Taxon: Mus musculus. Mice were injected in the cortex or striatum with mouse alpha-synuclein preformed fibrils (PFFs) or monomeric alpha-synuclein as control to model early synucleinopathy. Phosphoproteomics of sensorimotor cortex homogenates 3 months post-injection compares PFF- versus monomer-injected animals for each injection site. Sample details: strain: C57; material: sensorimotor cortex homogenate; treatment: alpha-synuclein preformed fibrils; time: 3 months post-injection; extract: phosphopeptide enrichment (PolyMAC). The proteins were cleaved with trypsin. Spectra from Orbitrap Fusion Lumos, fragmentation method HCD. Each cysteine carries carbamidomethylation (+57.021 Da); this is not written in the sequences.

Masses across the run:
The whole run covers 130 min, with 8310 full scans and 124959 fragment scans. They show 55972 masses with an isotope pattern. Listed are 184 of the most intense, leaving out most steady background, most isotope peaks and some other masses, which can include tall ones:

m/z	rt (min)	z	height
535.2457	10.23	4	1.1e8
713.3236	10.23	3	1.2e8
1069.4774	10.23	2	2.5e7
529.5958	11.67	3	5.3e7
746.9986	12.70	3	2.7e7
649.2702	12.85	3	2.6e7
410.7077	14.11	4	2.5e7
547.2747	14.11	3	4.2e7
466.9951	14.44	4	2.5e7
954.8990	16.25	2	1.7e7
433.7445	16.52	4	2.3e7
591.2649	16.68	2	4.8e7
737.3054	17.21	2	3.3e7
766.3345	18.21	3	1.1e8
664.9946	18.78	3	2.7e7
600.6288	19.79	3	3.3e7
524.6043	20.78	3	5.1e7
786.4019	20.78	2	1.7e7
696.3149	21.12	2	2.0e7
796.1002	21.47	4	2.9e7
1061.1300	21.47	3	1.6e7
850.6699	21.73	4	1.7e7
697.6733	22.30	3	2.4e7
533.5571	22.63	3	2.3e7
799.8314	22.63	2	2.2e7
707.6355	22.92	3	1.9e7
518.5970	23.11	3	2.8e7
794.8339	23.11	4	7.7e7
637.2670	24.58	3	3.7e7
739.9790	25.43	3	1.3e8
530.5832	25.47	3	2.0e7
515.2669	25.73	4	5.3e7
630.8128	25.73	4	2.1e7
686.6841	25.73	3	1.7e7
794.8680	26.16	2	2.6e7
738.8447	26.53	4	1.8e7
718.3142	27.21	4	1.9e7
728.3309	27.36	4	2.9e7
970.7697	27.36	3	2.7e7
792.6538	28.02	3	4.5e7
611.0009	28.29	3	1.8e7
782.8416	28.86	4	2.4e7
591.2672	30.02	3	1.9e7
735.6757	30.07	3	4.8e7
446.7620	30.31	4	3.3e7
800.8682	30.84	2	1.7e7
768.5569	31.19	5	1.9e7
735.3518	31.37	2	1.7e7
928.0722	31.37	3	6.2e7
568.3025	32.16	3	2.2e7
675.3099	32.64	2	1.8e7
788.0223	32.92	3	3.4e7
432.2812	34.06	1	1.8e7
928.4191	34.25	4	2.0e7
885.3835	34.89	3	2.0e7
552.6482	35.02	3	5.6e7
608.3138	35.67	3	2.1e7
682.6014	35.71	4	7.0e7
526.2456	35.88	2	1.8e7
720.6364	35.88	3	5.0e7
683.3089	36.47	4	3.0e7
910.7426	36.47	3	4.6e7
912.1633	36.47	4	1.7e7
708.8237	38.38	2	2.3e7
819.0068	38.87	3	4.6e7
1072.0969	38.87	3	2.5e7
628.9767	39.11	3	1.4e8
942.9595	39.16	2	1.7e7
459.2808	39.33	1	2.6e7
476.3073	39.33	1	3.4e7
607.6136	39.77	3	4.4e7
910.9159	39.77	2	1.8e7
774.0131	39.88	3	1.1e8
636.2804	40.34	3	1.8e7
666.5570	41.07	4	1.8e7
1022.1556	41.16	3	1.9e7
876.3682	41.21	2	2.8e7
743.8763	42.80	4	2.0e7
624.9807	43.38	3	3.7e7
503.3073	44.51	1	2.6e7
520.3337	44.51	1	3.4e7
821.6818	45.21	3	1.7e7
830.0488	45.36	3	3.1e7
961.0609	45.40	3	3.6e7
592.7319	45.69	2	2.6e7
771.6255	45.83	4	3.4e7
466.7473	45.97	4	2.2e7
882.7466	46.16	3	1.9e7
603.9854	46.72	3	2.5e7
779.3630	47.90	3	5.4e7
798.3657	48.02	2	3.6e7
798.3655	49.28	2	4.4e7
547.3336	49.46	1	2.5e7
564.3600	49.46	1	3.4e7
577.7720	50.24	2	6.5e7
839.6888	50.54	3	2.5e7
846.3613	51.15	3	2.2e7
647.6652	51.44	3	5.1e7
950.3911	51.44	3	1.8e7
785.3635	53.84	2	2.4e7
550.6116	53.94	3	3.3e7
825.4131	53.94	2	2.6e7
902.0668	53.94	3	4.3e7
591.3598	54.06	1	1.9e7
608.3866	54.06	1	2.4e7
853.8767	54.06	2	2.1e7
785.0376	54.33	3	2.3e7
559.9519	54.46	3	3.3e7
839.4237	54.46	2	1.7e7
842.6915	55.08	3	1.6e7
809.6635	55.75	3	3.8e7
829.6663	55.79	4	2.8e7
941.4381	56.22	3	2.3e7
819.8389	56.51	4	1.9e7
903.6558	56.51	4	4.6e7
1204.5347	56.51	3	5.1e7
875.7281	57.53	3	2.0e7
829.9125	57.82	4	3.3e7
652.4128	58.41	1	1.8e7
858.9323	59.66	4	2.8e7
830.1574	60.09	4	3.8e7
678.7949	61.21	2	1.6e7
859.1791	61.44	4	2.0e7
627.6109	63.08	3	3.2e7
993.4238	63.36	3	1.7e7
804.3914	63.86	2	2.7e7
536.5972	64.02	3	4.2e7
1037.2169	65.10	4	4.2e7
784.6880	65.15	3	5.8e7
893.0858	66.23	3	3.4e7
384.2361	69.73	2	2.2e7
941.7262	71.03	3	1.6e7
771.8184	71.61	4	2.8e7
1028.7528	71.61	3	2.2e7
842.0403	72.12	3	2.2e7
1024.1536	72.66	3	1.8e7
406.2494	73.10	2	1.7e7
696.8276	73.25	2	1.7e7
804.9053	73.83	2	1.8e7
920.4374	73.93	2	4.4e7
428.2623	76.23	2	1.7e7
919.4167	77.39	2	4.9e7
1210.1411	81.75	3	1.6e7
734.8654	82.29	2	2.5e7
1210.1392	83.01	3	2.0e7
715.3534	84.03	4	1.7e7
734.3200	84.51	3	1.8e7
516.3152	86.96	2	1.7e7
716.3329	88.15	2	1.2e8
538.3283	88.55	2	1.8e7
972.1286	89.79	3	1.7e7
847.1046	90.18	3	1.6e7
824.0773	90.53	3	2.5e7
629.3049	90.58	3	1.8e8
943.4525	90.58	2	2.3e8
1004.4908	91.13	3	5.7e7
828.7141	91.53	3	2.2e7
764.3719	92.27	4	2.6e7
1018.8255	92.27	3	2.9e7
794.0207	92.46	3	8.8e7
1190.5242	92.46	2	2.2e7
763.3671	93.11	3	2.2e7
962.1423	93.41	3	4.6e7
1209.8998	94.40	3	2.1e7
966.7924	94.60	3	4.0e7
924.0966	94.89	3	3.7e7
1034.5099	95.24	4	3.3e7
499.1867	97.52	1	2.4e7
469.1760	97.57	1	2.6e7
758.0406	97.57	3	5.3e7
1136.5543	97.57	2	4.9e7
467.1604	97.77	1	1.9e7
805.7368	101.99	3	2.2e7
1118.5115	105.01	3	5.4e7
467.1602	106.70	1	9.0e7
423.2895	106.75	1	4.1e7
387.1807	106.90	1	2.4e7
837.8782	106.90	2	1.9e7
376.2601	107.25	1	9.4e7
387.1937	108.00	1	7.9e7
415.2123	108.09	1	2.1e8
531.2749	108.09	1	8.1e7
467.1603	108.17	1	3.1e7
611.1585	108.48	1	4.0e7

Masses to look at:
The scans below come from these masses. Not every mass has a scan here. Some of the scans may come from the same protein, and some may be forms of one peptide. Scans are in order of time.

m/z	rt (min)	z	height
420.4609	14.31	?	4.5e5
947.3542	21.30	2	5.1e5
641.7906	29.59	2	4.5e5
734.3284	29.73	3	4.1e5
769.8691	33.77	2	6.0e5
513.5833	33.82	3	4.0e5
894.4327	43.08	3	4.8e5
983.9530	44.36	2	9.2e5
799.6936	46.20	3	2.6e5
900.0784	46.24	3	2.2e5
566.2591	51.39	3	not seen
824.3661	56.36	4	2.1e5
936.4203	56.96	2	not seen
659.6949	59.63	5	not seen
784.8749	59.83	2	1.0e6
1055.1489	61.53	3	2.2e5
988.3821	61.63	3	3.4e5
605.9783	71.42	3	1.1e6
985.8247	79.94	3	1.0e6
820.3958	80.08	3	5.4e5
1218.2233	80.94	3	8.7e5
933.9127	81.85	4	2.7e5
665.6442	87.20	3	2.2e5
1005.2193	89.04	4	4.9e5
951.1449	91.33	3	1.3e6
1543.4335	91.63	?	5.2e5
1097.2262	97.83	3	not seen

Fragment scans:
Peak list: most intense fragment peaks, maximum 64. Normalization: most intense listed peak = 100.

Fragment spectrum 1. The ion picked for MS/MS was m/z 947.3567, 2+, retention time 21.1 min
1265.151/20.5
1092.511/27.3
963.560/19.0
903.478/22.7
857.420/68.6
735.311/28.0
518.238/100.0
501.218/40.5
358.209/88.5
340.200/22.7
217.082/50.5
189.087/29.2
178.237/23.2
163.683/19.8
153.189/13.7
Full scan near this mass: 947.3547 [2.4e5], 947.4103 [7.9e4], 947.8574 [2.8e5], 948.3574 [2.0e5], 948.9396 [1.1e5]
Leading candidate: SETSS(ph)NPSS(ph)PEICPNK (prob. 0.30); SETSSNPS(ph)S(ph)PEICPNK (prob. 0.15); SETS(ph)SNPSS(ph)PEICPNK (prob. 0.10); SETS(ph)S(ph)NPSSPEICPNK (prob. 0.10)
Fragment annotation under the best match: y4 (518.238), y3 (358.209), y7 (857.420), b2 (217.082), y4-NH3 (501.218), a2 (189.087), y3-H2O (340.200)

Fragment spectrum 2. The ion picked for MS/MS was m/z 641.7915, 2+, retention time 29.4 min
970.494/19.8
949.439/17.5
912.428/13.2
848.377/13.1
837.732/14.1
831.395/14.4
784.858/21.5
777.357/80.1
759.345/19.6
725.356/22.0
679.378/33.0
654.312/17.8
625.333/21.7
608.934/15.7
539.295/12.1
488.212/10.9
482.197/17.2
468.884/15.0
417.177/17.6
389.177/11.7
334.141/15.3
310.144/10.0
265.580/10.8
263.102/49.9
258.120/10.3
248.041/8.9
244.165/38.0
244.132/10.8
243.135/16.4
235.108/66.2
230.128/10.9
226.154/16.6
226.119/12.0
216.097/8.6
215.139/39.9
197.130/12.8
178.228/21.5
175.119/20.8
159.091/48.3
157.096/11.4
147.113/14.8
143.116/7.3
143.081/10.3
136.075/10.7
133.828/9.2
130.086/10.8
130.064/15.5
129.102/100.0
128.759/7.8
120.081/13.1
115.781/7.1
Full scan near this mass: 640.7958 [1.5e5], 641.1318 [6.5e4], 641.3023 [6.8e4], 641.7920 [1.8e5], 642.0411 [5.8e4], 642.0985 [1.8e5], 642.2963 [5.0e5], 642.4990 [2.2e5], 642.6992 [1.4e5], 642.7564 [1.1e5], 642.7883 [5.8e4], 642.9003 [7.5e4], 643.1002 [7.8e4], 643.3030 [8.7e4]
Leading candidate: DFATAPPTS(ph)PAK (prob. 0.85); DFATAPPT(ph)SPAK (prob. 0.05); DFATAPPTS(ph)APK (prob. 0.05)
Fragment annotation under the best match: y1-H2O (129.102), y7 (777.357), a2 (235.108), b2 (263.102), y7-H3PO4 (679.378), y7-H2O (759.345), b4-H2O (417.177), y9 (949.439), y4 (482.197), b3 (334.141), y1 (147.113), immonium F (120.081), y8 (848.377), y7++ (389.177), b5-H2O (488.212), y1-NH3 (130.086)

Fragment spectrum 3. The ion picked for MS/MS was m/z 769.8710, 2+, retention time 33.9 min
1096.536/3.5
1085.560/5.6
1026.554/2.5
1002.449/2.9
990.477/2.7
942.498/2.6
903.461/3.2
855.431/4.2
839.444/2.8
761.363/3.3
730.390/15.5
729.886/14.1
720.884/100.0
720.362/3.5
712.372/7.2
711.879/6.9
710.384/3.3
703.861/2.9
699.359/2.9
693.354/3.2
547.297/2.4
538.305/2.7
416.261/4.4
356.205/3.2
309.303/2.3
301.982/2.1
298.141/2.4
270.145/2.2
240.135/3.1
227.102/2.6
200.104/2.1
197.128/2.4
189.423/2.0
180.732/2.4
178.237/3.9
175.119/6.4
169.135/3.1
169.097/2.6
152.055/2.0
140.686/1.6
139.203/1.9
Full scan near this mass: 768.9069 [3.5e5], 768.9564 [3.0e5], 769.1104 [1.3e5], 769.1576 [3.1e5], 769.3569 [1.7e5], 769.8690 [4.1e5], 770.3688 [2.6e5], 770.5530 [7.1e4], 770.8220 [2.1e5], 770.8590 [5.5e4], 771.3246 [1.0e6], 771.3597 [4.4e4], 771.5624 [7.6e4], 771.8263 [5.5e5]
Leading candidate: AQRLS(ph)QETEALGR (prob. 0.95)
Fragment annotation: precursor-H3PO4++ (720.884), y1 (175.119), y10-H3PO4 (1085.560), y4 (416.261), b10-H3PO4 (1096.536), precursor-NH3++ (761.363), b3 (356.205), y8 (903.461), b5-H3PO4 (538.305), b2 (200.104)

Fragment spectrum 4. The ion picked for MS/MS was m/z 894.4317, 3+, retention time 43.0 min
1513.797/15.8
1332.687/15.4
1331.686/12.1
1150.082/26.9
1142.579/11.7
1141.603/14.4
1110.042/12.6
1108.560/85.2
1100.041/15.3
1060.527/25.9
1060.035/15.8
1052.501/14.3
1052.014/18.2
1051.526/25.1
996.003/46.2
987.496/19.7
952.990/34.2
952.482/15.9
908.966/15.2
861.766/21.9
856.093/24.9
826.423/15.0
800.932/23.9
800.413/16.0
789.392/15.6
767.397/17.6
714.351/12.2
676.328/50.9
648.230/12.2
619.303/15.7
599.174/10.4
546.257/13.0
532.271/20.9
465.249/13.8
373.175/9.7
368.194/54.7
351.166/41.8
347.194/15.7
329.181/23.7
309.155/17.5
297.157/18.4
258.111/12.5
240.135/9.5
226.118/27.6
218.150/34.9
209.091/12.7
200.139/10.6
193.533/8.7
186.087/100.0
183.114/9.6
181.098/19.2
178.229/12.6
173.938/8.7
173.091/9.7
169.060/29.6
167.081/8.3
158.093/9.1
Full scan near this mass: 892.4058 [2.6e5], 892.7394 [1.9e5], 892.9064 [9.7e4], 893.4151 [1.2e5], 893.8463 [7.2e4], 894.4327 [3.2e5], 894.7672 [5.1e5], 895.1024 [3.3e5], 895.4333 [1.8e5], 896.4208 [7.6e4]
Leading candidate: ANVT(ph)PQSSSELRPTTTAALGSGQEAK (prob. 0.99)
Fragment annotation: b2 (186.087), y22++ (1108.560), b4-H3PO4 (368.194), y7 (676.328), y20++ (996.003), y2 (218.150), y19++ isotope (952.990), b2-NH3 (169.060), PQ internal (226.118), y23-H3PO4++ (1150.082), y21-NH3++ (1051.526), y16++ (800.932), y3-H2O (329.181), precursor-H3PO4+++ (861.766), y5 (532.271), y20-NH3++ (987.496), y19++ (952.482), y21++ (1060.035), y6 (619.303), y3 (347.194), y14 isotope (1332.687), y22-NH3++ (1100.041), y18++ (908.966), b5-H3PO4 (465.249), QE internal (258.111), y14 (1331.686), y2-H2O (200.139), TA internal (173.091), a2 (158.093)

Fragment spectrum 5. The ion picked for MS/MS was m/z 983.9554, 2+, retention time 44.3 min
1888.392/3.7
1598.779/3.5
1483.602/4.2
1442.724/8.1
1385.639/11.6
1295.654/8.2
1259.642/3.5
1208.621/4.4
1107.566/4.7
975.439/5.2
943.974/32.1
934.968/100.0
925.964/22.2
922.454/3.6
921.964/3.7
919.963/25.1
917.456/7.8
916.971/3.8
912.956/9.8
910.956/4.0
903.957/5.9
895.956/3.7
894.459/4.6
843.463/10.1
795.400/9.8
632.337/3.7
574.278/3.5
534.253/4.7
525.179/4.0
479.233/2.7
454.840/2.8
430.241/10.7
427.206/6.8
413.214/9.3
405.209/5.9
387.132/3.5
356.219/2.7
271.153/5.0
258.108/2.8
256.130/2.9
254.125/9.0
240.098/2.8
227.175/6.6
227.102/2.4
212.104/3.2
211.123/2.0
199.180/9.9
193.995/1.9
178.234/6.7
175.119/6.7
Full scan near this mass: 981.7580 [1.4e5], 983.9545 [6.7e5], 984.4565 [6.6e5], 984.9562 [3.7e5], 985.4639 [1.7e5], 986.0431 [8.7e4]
Leading candidate: NRSS(ph)FSTNVVYTTPGTR (prob. 0.60); NRS(ph)SFSTNVVYTTPGTR (prob. 0.40)
Fragment annotation under the best match: precursor-H3PO4++ (934.968), y4 (430.241), y7 (795.400), y4-NH3 (413.214), b2-NH3 (254.125), y12 (1295.654), y13 (1442.724), b4-H3PO4 (427.206), y1 (175.119), precursor-NH3++ (975.439), b2 (271.153), y10 (1107.566), y8 (894.459), y11 (1208.621), b4 (525.179), y6 (632.337), b5-H3PO4 (574.278), y15-H3PO4 (1598.779), TPG internal (256.130)

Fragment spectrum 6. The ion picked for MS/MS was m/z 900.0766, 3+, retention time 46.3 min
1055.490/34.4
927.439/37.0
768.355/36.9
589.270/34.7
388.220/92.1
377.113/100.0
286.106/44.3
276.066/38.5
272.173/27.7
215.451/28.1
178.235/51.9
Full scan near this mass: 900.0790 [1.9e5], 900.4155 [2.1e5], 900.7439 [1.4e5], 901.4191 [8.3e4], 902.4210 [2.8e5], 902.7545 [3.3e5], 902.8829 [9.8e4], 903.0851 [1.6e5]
Leading candidate: TCDIVIEGSQSPTSPVCSS(ph)PKPGSK (prob. 0.20); TCDIVIEGSQSPTS(ph)PVCSSPKPGSK (prob. 0.15); TCDIVIEGSQS(ph)PTSPVCSSPKPGSK (prob. 0.15); TCDIVIEGSQSPTSPVCS(ph)SPKPGSK (prob. 0.05)
Fragment annotation under the best match: b3 (377.113), y4 (388.220), CD internal (276.066), b5 (589.270), y20++ (1055.490)

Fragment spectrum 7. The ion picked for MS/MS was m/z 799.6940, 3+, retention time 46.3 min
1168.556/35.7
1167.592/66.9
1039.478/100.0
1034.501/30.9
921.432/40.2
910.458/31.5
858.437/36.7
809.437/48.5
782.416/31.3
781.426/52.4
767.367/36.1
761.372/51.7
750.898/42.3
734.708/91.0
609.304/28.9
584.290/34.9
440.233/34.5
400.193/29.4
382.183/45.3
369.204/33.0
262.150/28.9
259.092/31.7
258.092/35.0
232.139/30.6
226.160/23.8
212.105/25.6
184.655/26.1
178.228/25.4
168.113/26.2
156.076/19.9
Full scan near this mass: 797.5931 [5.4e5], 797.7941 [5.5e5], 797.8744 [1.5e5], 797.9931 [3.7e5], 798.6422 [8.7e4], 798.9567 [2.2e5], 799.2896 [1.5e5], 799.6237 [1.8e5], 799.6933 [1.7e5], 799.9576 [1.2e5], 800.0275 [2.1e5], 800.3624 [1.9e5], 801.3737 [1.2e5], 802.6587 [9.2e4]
Leading candidate: RS(ph)SS(ph)PAELELKDDLQQAHGR (prob. 0.45); RSS(ph)S(ph)PAELELKDDLQQAHGR (prob. 0.35); RS(ph)S(ph)SPAELELKDDLQQAHGR (prob. 0.10)
Fragment annotation under the best match: y9 (1039.478), y10 (1167.592), y7 (809.437), y10++ (584.290), y4 (440.233), y3 (369.204), y16++ (910.458), y2 (232.139), y4-NH3++ (212.105)

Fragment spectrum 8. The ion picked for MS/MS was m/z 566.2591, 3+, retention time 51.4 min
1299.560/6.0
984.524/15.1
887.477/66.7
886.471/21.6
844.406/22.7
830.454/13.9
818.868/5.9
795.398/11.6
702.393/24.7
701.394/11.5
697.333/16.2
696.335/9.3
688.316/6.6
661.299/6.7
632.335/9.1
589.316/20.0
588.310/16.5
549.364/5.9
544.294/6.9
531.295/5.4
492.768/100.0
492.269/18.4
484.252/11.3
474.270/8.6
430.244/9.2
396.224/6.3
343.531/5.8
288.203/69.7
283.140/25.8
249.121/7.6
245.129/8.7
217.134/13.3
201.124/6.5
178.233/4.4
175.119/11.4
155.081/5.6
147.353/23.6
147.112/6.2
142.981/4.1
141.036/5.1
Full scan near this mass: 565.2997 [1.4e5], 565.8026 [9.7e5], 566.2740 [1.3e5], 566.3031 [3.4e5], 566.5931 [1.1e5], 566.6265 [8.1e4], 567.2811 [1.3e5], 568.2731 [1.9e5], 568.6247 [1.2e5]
Leading candidate: SSFS(ph)TNVVYTTPGTR (prob. 0.35); SSFST(ph)NVVYTTPGTR (prob. 0.25); S(ph)SFSTNVVYTTPGTR (prob. 0.15); SS(ph)FSTNVVYTTPGTR (prob. 0.10)
Fragment annotation under the best match: y7 (795.398), y1 (175.119), y4 (430.244), y6 (632.335), y12++ (688.316), y5 (531.295)
Likely co-fragmented peptide: FPGQLNADLR, 2+, precursor 565.80. Ions: b2 (245.129), y2 (288.203), y4 (474.270), y5 (588.310), y6 (701.394), y8 (886.471)

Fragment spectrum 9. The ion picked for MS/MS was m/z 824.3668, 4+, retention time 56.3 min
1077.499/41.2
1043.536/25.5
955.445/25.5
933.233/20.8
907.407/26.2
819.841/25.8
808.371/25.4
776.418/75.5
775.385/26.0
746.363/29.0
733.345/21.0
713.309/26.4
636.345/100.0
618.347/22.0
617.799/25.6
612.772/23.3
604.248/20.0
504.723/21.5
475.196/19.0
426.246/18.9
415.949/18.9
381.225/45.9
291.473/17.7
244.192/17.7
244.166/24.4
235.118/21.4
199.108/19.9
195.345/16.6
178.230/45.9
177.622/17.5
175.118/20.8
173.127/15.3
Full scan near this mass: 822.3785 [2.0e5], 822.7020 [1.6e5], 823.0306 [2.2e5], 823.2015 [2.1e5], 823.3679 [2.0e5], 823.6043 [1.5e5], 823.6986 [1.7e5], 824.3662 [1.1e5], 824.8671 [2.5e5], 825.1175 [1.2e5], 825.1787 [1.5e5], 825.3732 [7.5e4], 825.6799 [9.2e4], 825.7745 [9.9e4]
Leading candidate: TPSELHNDNFSLSTIAEGS(ph)HPNDDPSAPHK (prob. 0.15); TPSELHNDNFS(ph)LSTIAEGSHPNDDPSAPHK (prob. 0.15); TPSELHNDNFSLS(ph)TIAEGSHPNDDPSAPHK (prob. 0.10); TPS(ph)ELHNDNFSLSTIAEGSHPNDDPSAPHK (prob. 0.10)
Fragment annotation under the best match: y6 (636.345), y3 (381.225), y10 (1077.499), b11-H2O++ (612.772), b9++ (504.723), b2 (199.108)

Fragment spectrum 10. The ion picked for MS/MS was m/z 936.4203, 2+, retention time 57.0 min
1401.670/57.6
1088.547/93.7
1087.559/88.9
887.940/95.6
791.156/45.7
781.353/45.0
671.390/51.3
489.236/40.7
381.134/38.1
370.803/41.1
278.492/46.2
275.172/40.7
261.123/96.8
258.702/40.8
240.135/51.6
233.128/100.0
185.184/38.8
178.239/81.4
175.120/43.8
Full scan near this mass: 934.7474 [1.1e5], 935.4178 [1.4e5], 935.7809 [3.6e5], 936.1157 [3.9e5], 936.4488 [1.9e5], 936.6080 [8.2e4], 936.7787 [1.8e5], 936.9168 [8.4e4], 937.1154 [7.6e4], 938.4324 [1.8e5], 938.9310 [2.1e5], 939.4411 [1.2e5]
Leading candidate: PYIDES(ph)PTMSPQLSAR (prob. 0.85)
Fragment annotation: a2 (233.128), b2 (261.123), y10 (1087.559), y6 (671.390), y1 (175.120), b4 (489.236)

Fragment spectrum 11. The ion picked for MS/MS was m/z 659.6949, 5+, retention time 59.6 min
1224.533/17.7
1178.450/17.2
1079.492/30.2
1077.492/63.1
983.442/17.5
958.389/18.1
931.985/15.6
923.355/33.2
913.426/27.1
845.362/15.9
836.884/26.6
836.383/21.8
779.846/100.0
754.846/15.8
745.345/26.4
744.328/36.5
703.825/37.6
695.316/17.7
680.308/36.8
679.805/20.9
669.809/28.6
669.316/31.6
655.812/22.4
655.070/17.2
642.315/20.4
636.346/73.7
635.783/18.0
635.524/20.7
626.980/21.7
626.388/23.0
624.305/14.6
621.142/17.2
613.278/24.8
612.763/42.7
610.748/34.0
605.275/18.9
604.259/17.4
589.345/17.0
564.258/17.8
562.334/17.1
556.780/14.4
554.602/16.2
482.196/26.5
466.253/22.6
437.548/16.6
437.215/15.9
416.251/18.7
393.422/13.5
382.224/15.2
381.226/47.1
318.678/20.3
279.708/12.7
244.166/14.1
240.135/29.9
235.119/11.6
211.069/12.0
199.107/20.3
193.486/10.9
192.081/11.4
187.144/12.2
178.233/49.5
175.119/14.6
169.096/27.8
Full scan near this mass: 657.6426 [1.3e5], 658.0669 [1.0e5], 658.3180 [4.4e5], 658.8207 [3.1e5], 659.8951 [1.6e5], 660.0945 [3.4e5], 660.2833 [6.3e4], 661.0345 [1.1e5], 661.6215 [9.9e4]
Leading candidate: TPS(ph)ELHNDNFSLSTIAEGSHPNDDPSAPHK (prob. 0.40); T(ph)PSELHNDNFSLSTIAEGSHPNDDPSAPHK (prob. 0.25); TPSELHNDNFS(ph)LSTIAEGSHPNDDPSAPHK (prob. 0.20)
Fragment annotation under the best match: y15++ (779.846), y6 (636.346), y10 (1077.492), y3 (381.226), b11-H3PO4++ (612.763), y14++ (744.328), b12-H3PO4++ (669.316), y16++ isotope (836.884), y16++ (836.383), y13++ (679.805), b2 (199.107), y6++ (318.678), b11-H3PO4 (1224.533)

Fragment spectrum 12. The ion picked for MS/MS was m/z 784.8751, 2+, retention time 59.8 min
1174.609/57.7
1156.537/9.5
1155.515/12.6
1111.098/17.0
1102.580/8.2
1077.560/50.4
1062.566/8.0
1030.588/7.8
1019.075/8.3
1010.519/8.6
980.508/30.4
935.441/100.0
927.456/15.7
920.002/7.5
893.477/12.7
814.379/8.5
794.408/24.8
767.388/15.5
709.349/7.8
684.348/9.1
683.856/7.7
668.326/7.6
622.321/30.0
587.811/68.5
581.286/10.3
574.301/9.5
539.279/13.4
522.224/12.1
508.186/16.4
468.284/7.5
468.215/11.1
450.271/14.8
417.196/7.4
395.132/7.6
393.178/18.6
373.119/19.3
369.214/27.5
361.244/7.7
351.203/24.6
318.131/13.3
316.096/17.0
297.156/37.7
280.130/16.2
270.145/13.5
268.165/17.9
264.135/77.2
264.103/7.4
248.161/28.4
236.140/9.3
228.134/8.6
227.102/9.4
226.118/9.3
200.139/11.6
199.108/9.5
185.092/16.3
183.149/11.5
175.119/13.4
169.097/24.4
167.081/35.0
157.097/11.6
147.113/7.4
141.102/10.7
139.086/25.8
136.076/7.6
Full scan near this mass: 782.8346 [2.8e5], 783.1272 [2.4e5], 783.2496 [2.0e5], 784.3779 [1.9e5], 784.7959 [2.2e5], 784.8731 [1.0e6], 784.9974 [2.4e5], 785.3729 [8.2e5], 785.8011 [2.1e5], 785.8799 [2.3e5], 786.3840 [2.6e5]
Leading candidate: NLS(ph)PPSVSSQMITK (prob. 0.99)
Fragment annotation: y11++ (587.811), y11 (1174.609), y10 (1077.560), b3-H3PO4 (297.156), y9 (980.508), y12-H3PO4++ (622.321), y2 (248.161), y7 (794.408), y10++ (539.279), y8 (893.477), a2 (200.139), b2 (228.134), y3 (361.244), b3 (395.132), y1 (147.113)

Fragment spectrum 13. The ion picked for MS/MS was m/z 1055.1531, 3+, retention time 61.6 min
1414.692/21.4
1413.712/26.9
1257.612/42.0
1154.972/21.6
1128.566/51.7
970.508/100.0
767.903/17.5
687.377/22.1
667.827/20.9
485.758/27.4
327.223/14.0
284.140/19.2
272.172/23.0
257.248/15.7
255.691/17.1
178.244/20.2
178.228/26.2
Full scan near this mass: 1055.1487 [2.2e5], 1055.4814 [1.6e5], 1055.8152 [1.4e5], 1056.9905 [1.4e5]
Leading candidate: SKDPGS(ph)PQLNQEAMADGVEGTPWSAEKPR picked at isotope +1 (prob. 0.75); S(ph)KDPGSPQLNQEAMADGVEGTPWSAEKPR picked at isotope +1 (prob. 0.15)
Fragment annotation under the best match: y8 (970.508), y10 (1128.566), y11 (1257.612), y8++ (485.758), y13 (1413.712), y2 (272.172), y6 (687.377), b13-H3PO4++ (667.827), PW internal (284.140)

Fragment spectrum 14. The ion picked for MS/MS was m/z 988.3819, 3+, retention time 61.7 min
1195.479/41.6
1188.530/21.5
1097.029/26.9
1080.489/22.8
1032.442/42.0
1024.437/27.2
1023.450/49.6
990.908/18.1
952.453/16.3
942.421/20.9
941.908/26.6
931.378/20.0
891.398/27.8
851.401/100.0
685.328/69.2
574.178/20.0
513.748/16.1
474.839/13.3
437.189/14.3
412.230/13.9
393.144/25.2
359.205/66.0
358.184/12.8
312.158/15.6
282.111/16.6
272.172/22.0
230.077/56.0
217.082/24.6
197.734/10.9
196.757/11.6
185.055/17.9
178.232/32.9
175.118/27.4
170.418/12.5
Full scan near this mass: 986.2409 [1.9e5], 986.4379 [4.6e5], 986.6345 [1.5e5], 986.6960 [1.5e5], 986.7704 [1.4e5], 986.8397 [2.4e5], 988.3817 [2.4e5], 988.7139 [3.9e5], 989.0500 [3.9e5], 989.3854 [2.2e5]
Leading candidate: DNYDTIYT(ph)GCDMDRLTPS(ph)PNDSPR (prob. 0.35); DNYDT(ph)IYTGCDMDRLTPS(ph)PNDSPR (prob. 0.30); DNYDTIYTGCDMDRLT(ph)PS(ph)PNDSPR (prob. 0.20)
Fragment annotation under the best match: y8-H3PO4 (851.401), y6 (685.328), y3 (359.205), b2 (230.077), y1 (175.118), b3 (393.144), DT internal (217.082), y2 (272.172), y17-H3PO4++ (990.908), y9-H3PO4 (952.453)

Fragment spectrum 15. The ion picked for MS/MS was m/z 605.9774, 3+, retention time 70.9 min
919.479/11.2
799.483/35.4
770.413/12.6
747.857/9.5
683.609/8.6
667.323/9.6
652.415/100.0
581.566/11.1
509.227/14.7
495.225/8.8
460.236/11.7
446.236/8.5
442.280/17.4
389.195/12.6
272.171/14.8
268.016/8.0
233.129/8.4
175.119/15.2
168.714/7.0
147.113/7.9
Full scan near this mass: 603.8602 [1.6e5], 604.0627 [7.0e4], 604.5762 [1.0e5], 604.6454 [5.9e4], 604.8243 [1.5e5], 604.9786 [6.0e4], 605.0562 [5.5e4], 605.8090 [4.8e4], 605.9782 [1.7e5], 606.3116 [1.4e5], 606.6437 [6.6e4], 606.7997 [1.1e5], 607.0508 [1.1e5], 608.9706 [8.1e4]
Leading candidate: TDS(ph)SKAPLHFPIPAVR (prob. 0.35); TDSS(ph)KAPLHFPIPAVR (prob. 0.30); T(ph)DSSKAPLHFPIPAVR (prob. 0.25)
Fragment annotation under the best match: y6 (652.415), y7 (799.483), y4 (442.280), y1 (175.119), b9++ (509.227), b9-H3PO4++ (460.236), b9-H3PO4 (919.479)

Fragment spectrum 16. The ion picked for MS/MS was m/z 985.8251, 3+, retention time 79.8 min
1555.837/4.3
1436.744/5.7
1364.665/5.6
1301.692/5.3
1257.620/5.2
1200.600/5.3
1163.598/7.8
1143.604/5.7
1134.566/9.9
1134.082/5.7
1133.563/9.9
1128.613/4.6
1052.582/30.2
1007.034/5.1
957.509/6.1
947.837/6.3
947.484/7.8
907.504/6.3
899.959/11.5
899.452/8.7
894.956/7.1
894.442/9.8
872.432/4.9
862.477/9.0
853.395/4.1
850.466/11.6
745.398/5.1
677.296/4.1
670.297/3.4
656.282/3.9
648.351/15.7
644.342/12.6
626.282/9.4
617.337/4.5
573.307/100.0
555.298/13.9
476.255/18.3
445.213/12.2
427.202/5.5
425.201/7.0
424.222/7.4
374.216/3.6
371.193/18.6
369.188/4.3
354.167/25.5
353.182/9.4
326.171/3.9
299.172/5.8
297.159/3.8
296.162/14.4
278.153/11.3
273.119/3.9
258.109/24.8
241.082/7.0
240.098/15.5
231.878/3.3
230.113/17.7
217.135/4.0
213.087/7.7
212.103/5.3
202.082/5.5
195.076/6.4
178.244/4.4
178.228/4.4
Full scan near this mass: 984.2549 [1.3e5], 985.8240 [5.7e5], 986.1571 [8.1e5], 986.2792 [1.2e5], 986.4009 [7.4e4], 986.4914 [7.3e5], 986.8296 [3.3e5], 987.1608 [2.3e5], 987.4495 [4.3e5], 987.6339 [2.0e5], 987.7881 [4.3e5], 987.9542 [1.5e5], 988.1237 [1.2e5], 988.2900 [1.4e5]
Leading candidate: QELANSSDVTLPDRPLS(ph)PPLTAPPTMK (prob. 0.90)
Fragment annotation: y5 (573.307), y10 (1052.582), b3-NH3 (354.167), b2 (258.109), b3 (371.193), y4 (476.255), a2 (230.113), b2-H2O (240.098), PPT internal (296.162), y5-H2O (555.298), y6 (644.342), y16-H3PO4++ (850.466), y16++ isotope (899.959), y2 (278.153), b6-NH3 (626.282), b3-H2O (353.182), y16++ (899.452), y17-NH3++ (947.484), PD internal (213.087), b4-H2O (424.222), b2-NH3 (241.082), b4-NH3 (425.201), LAN internal (299.172), PPTM internal (427.202), NS internal (202.082), y22++ (1200.600), y23++ (1257.620), y7 (745.398), PDR internal (369.188), ANS internal (273.119), LPD internal (326.171)

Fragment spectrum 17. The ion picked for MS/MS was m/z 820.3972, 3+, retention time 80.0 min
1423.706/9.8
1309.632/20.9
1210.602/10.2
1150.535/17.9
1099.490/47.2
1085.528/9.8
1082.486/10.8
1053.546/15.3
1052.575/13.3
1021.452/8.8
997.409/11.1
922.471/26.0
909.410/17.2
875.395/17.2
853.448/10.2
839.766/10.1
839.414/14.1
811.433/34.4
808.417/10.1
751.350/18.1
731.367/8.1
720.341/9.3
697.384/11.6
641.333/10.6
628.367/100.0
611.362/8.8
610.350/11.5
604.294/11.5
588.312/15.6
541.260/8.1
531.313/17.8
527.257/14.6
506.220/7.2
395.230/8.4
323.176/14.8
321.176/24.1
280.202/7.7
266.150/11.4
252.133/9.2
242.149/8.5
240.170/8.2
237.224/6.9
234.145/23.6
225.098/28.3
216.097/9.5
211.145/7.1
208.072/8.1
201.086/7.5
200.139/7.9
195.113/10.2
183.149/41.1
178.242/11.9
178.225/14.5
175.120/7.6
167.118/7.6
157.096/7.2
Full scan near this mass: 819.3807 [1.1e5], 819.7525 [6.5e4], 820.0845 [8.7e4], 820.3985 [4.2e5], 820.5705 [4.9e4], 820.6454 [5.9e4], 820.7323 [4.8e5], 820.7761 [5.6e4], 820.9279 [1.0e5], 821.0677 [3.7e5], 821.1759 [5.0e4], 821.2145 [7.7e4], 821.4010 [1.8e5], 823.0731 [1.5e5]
Leading candidate: SHPPANFFGSGPILQNS(ph)PPLSSK (prob. 0.99)
Fragment annotation: y6 (628.367), b11 (1099.490), PI-CO internal (183.149), y8-H3PO4 (811.433), b2 (225.098), y3 (321.176), y2 (234.145), b13 (1309.632), b7 (751.350), y10 (1150.535), y5 (531.313), y8 (909.410), PPANF internal (527.257), y10-H3PO4 (1052.575), y7-H3PO4 (697.384), y6-H2O (610.350), PPA internal (266.150), PP internal (195.113), LQ internal (242.149), PPLS internal (395.230), PP-CO internal (167.118), PI internal (211.145)

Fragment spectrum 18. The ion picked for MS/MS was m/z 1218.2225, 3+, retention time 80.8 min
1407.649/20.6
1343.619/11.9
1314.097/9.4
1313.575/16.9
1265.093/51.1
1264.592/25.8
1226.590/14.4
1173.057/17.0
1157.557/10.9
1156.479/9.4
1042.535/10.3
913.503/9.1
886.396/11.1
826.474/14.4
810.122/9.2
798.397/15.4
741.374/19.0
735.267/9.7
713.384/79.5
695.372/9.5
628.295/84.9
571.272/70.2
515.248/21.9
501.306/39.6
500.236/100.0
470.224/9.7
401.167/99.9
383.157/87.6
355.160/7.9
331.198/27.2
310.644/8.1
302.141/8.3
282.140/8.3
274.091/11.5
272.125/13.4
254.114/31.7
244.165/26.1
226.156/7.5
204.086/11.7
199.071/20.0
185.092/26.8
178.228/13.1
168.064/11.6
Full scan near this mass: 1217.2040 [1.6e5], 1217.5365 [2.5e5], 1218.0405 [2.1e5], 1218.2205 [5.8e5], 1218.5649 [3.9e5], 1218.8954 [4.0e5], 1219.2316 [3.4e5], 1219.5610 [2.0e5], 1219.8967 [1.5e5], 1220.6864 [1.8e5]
Leading candidate: (ac)-AASEVAGLGAGTPSPSESSALCASKS(ph)DESLPDGLSPK (prob. 0.50); (ac)-AASEVAGLGAGTPS(ph)PSESSALCASKSDESLPDGLSPK (prob. 0.15); (ac)-AASEVAGLGAGTPSPSESSALCAS(ph)KSDESLPDGLSPK (prob. 0.10); (ac)-AASEVAGLGAGTPSPSESS(ph)ALCASKSDESLPDGLSPK (prob. 0.05)
Fragment annotation under the best match: b5 (500.236), b4 (401.167), b4-H2O (383.157), b7 (628.295), y7 (713.384), b6 (571.272), y25-H3PO4++ isotope (1265.093), y5 (501.306), b3-H2O (254.114), y3 (331.198), b2 (185.092), y2 (244.165), y25-H3PO4++ (1264.592), y29-H3PO4++ (1407.649), b8 (741.374), y25++ (1313.575), b9 (798.397), y12-H3PO4 (1226.590), y8 (826.474), b3 (272.125), y27-H3PO4++ (1343.619), y11 (1157.557), y10 (1042.535), PDGLS internal (470.224), y7-H2O (695.372), y9 (913.503), y2-H2O (226.156)

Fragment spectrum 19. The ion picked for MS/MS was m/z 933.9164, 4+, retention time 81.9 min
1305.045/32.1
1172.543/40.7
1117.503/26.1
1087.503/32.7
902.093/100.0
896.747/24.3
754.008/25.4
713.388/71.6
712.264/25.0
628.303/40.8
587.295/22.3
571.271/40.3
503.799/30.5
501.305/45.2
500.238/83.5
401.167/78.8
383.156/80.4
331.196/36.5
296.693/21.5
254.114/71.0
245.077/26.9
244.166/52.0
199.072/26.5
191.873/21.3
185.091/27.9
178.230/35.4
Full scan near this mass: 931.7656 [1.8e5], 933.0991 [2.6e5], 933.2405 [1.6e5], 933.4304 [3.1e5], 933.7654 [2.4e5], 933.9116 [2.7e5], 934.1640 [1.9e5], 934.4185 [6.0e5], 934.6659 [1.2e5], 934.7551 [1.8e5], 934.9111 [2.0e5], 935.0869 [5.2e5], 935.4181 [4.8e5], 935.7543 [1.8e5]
Leading candidate: (ac)-AASEVAGLGAGTPS(ph)PSESSALCASKSDES(ph)LPDGLSPK (prob. 0.15); (ac)-AASEVAGLGAGTPS(ph)PSESSALCASKS(ph)DESLPDGLSPK (prob. 0.10); (ac)-AASEVAGLGAGTPS(ph)PSESSALCAS(ph)KSDESLPDGLSPK (prob. 0.05); (ac)-AASEVAGLGAGT(ph)PSPSESSALCASKSDES(ph)LPDGLSPK (prob. 0.05)
Fragment annotation under the best match: b5 (500.238), b4-H2O (383.156), b4 (401.167), y7 (713.388), b3-H2O (254.114), y2 (244.166), y5 (501.305), b7 (628.303), y23-H3PO4++ (1172.543), b6 (571.271), y3 (331.196), y24++ (1305.045), b2 (185.091), DE internal (245.077)

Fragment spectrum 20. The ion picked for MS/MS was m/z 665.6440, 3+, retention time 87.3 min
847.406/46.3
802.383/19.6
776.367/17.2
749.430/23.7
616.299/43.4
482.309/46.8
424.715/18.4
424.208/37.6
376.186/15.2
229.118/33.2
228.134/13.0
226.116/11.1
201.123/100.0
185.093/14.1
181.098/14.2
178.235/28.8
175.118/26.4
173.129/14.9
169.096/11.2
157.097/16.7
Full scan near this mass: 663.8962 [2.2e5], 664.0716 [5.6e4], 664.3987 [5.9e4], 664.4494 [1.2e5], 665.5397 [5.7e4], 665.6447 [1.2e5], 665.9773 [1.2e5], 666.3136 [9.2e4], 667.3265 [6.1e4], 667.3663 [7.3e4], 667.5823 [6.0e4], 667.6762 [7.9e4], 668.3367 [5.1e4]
Leading candidate: DLFSLDSEGPSPTS(ph)PPLR (prob. 0.80); DLFSLDSEGPSPT(ph)SPPLR (prob. 0.05)
Fragment annotation under the best match: a2 (201.123), y4 (482.309), y7 (847.406), y7++ (424.208), b2 (229.118), y1 (175.118), y7-H3PO4 (749.430), PS-CO internal (157.097), b3 (376.186), PS internal (185.093)

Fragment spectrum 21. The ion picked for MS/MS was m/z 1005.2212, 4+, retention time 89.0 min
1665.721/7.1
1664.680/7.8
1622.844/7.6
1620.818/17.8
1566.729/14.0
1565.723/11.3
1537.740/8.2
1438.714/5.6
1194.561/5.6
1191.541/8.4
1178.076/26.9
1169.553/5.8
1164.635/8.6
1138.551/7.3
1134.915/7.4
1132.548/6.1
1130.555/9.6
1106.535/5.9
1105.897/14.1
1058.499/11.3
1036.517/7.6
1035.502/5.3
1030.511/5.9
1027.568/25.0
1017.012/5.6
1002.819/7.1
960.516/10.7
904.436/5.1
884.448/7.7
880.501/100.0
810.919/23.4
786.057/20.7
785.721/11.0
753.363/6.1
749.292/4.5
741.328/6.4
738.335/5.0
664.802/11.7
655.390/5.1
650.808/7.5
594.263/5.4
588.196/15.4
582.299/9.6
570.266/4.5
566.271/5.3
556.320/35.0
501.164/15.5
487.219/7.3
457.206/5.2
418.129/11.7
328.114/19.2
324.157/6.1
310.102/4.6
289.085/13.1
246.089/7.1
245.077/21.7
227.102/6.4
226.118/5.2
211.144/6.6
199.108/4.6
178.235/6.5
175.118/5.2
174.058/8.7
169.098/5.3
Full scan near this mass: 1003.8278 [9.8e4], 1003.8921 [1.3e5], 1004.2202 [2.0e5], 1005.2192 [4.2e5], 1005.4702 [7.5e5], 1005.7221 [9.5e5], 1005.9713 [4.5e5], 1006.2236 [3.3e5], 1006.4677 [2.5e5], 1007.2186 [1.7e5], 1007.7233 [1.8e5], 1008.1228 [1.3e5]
Leading candidate: (ac)-MDETSPLVS(ph)PERAQPPEYTFPSGSGAHFPQVPGGAVR (prob. 0.35); (ac)-MDETS(ph)PLVSPERAQPPEYTFPSGSGAHFPQVPGGAVR (prob. 0.30); (ac)-MDET(ph)SPLVSPERAQPPEYTFPSGSGAHFPQVPGGAVR (prob. 0.20)
Fragment annotation under the best match: y9 (880.501), y6 (556.320), y23++ (1178.076), y10 (1027.568), y17++ (810.919), DE internal (245.077), y23+++ isotope (786.057), y17 (1620.818), b4-H2O (501.164), b5-H2O (588.196), b14-H3PO4 isotope (1566.729), b2 (289.085), b3 (418.129), b14-H3PO4 (1565.723), y23+++ (785.721), PERAQ internal (582.299), b1 (174.058), y11 (1164.635), y18++ (884.448), PPEY internal (487.219), PL internal (211.144), PE internal (227.102), PPE internal (324.157), y22+++ (753.363), y23-NH3++ (1169.553), y1 (175.118), QP internal (226.118), PSGSGA internal (457.206), y7 (655.390), PE-CO internal (199.108)

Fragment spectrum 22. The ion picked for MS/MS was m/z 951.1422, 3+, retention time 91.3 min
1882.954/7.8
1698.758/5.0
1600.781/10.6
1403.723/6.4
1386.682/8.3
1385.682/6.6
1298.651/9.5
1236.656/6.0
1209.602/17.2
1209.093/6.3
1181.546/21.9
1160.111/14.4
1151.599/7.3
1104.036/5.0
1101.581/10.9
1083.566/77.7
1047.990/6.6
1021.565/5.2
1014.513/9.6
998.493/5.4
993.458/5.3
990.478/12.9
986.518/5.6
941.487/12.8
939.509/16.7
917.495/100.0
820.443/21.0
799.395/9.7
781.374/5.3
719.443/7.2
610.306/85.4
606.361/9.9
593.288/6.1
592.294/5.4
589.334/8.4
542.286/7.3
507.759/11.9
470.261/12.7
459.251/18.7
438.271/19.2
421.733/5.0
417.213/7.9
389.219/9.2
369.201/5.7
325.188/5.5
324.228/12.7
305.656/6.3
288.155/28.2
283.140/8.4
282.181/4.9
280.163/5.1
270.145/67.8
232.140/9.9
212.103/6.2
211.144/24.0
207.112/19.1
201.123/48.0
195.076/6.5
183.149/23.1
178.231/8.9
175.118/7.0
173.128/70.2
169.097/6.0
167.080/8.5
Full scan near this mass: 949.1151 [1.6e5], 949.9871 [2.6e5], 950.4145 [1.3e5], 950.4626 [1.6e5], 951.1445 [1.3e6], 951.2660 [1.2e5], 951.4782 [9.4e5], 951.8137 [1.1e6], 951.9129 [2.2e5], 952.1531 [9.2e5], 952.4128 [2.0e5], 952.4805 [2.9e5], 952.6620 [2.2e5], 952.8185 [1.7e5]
Leading candidate: SLSFPILNPALSQSSQPS(ph)PPLPGSHGR (prob. 0.99)
Fragment annotation: y9 (917.495), y6 (610.306), y11-H3PO4 (1083.566), a2 (173.128), b3-H2O (270.145), b2 (201.123), b3 (288.155), PI internal (211.144), PI-CO internal (183.149), y11 (1181.546), y8 (820.443), PILN internal (438.271), y9++ (459.251), y23++ isotope (1209.602), y23-H3PO4++ (1160.111), y19++ (990.478), y19-H3PO4++ (941.487), PIL internal (324.228), y16-H3PO4 (1600.781), PILNPA internal (606.361), y2 (232.140), y13-H3PO4 (1298.651), NPA internal (283.140), y14-H3PO4 isotope (1386.682), b4-H2O (417.213), y11-H3PO4++ (542.286), y1 (175.118), y14-H3PO4 (1385.682), y23++ (1209.093), y6++ (305.656), NP internal (212.103), PA internal (169.097), y3 (369.201), y10-H3PO4 (986.518), LNP internal (325.188), y6-H2O (592.294), y21++ (1104.036), y16 (1698.758), PAL internal (282.181)

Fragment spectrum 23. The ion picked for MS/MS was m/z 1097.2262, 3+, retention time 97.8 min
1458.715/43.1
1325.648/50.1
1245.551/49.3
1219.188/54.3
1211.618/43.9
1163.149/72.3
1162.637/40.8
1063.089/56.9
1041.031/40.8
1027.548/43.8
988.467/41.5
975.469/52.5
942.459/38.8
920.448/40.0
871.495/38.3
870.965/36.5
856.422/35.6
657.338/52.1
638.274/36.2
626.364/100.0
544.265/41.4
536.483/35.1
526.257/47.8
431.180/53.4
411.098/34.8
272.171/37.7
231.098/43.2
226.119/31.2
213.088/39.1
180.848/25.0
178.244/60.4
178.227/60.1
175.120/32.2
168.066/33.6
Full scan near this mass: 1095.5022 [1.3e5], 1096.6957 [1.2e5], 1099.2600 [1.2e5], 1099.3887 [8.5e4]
Leading candidate: TEEAILISLAALQPGLTQVGS(ph)RPAS(ph)PLSGPR (prob. 0.40); TEEAILIS(ph)LAALQPGLTQVGSRPAS(ph)PLSGPR (prob. 0.20); TEEAILISLAALQPGLT(ph)QVGSRPAS(ph)PLSGPR (prob. 0.20)
Fragment annotation under the best match: y6 (626.364), b4 (431.180), b5-H2O (526.257), b2 (231.098), b5 (544.265), b2-H2O (213.088), y2 (272.171), y1 (175.120)

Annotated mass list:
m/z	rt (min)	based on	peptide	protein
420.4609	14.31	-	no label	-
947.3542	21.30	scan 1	SETSS(ph)NPSS(ph)PEICPNK (only a guess)	Rap1gap2, if the peptide is right
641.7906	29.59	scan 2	DFATAPPTS(ph)PAK (site uncertain)	Atg2b
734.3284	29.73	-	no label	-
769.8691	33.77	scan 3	AQRLS(ph)QETEALGR	Nucb1
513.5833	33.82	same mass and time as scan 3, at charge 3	AQRLS(ph)QETEALGR	Nucb1
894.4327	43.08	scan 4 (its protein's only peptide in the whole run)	ANVT(ph)PQSSSELRPTTTAALGSGQEAK	Plcb4 (rests on one peptide)
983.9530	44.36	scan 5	NRSS(ph)FSTNVVYTTPGTR (site uncertain)	Adcy1
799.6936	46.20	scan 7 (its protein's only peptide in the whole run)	RS(ph)SS(ph)PAELELKDDLQQAHGR (site uncertain)	Ralgapa2 (rests on one peptide)
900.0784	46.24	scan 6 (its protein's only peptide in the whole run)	TCDIVIEGSQSPTSPVCSS(ph)PKPGSK (only a guess)	Fbxo10, if the peptide is right (rests on one peptide)
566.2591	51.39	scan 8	SSFS(ph)TNVVYTTPGTR (site uncertain)	Adcy1
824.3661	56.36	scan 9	TPSELHNDNFSLSTIAEGS(ph)HPNDDPSAPHK (only a guess)	Cspg5, if the peptide is right
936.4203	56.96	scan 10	PYIDES(ph)PTMSPQLSAR	Abr
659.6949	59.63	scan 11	TPS(ph)ELHNDNFSLSTIAEGSHPNDDPSAPHK (site uncertain)	Cspg5
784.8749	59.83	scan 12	NLS(ph)PPSVSSQMITK	Rnf214
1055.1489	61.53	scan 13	SKDPGS(ph)PQLNQEAMADGVEGTPWSAEKPR picked at isotope +1 (site uncertain)	Rcsd1
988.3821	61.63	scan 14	DNYDTIYT(ph)GCDMDRLTPS(ph)PNDSPR (only a guess)	Tbr1, if the peptide is right
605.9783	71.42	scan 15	TDS(ph)SKAPLHFPIPAVR (site uncertain)	Atg2b
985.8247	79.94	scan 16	QELANSSDVTLPDRPLS(ph)PPLTAPPTMK	Rap1gap2
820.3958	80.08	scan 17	SHPPANFFGSGPILQNS(ph)PPLSSK	Tacc1
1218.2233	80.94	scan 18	(ac)-AASEVAGLGAGTPSPSESSALCASKS(ph)DESLPDGLSPK (site uncertain)	Rnf214
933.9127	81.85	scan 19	(ac)-AASEVAGLGAGTPS(ph)PSESSALCASKSDES(ph)LPDGLSPK (only a guess)	Rnf214, if the peptide is right
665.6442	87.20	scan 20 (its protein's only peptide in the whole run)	DLFSLDSEGPSPTS(ph)PPLR (site uncertain)	Pagr1a (rests on one peptide)
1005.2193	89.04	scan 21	(ac)-MDETSPLVS(ph)PERAQPPEYTFPSGSGAHFPQVPGGAVR (site uncertain)	Pi4k2a
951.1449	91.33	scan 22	SLSFPILNPALSQSSQPS(ph)PPLPGSHGR	Rnf214
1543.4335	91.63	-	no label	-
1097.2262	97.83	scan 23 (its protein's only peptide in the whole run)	TEEAILISLAALQPGLTQVGS(ph)RPAS(ph)PLSGPR (only a guess)	Spout1, if the peptide is right (rests on one peptide)

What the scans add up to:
- Scans 2 and 15: 2 peptides of Autophagy-related protein 2 homolog B (Atg2b, Q80XK6). These scans cover residues 1531-1546 and 1563-1574 of its 2075 residues.
- Scans 5 and 8: 2 peptides of Adenylate cyclase type 1 (Adcy1, O88444). These scans cover residues 547-563 of its 1118 residues.
- Scans 12, 18 and 22: 3 peptides of RING finger protein 214 (Rnf214, Q8BFU3). These scans cover residues 2-38, 46-59 and 483-509 of its 668 residues. Scan 19 may belong here too.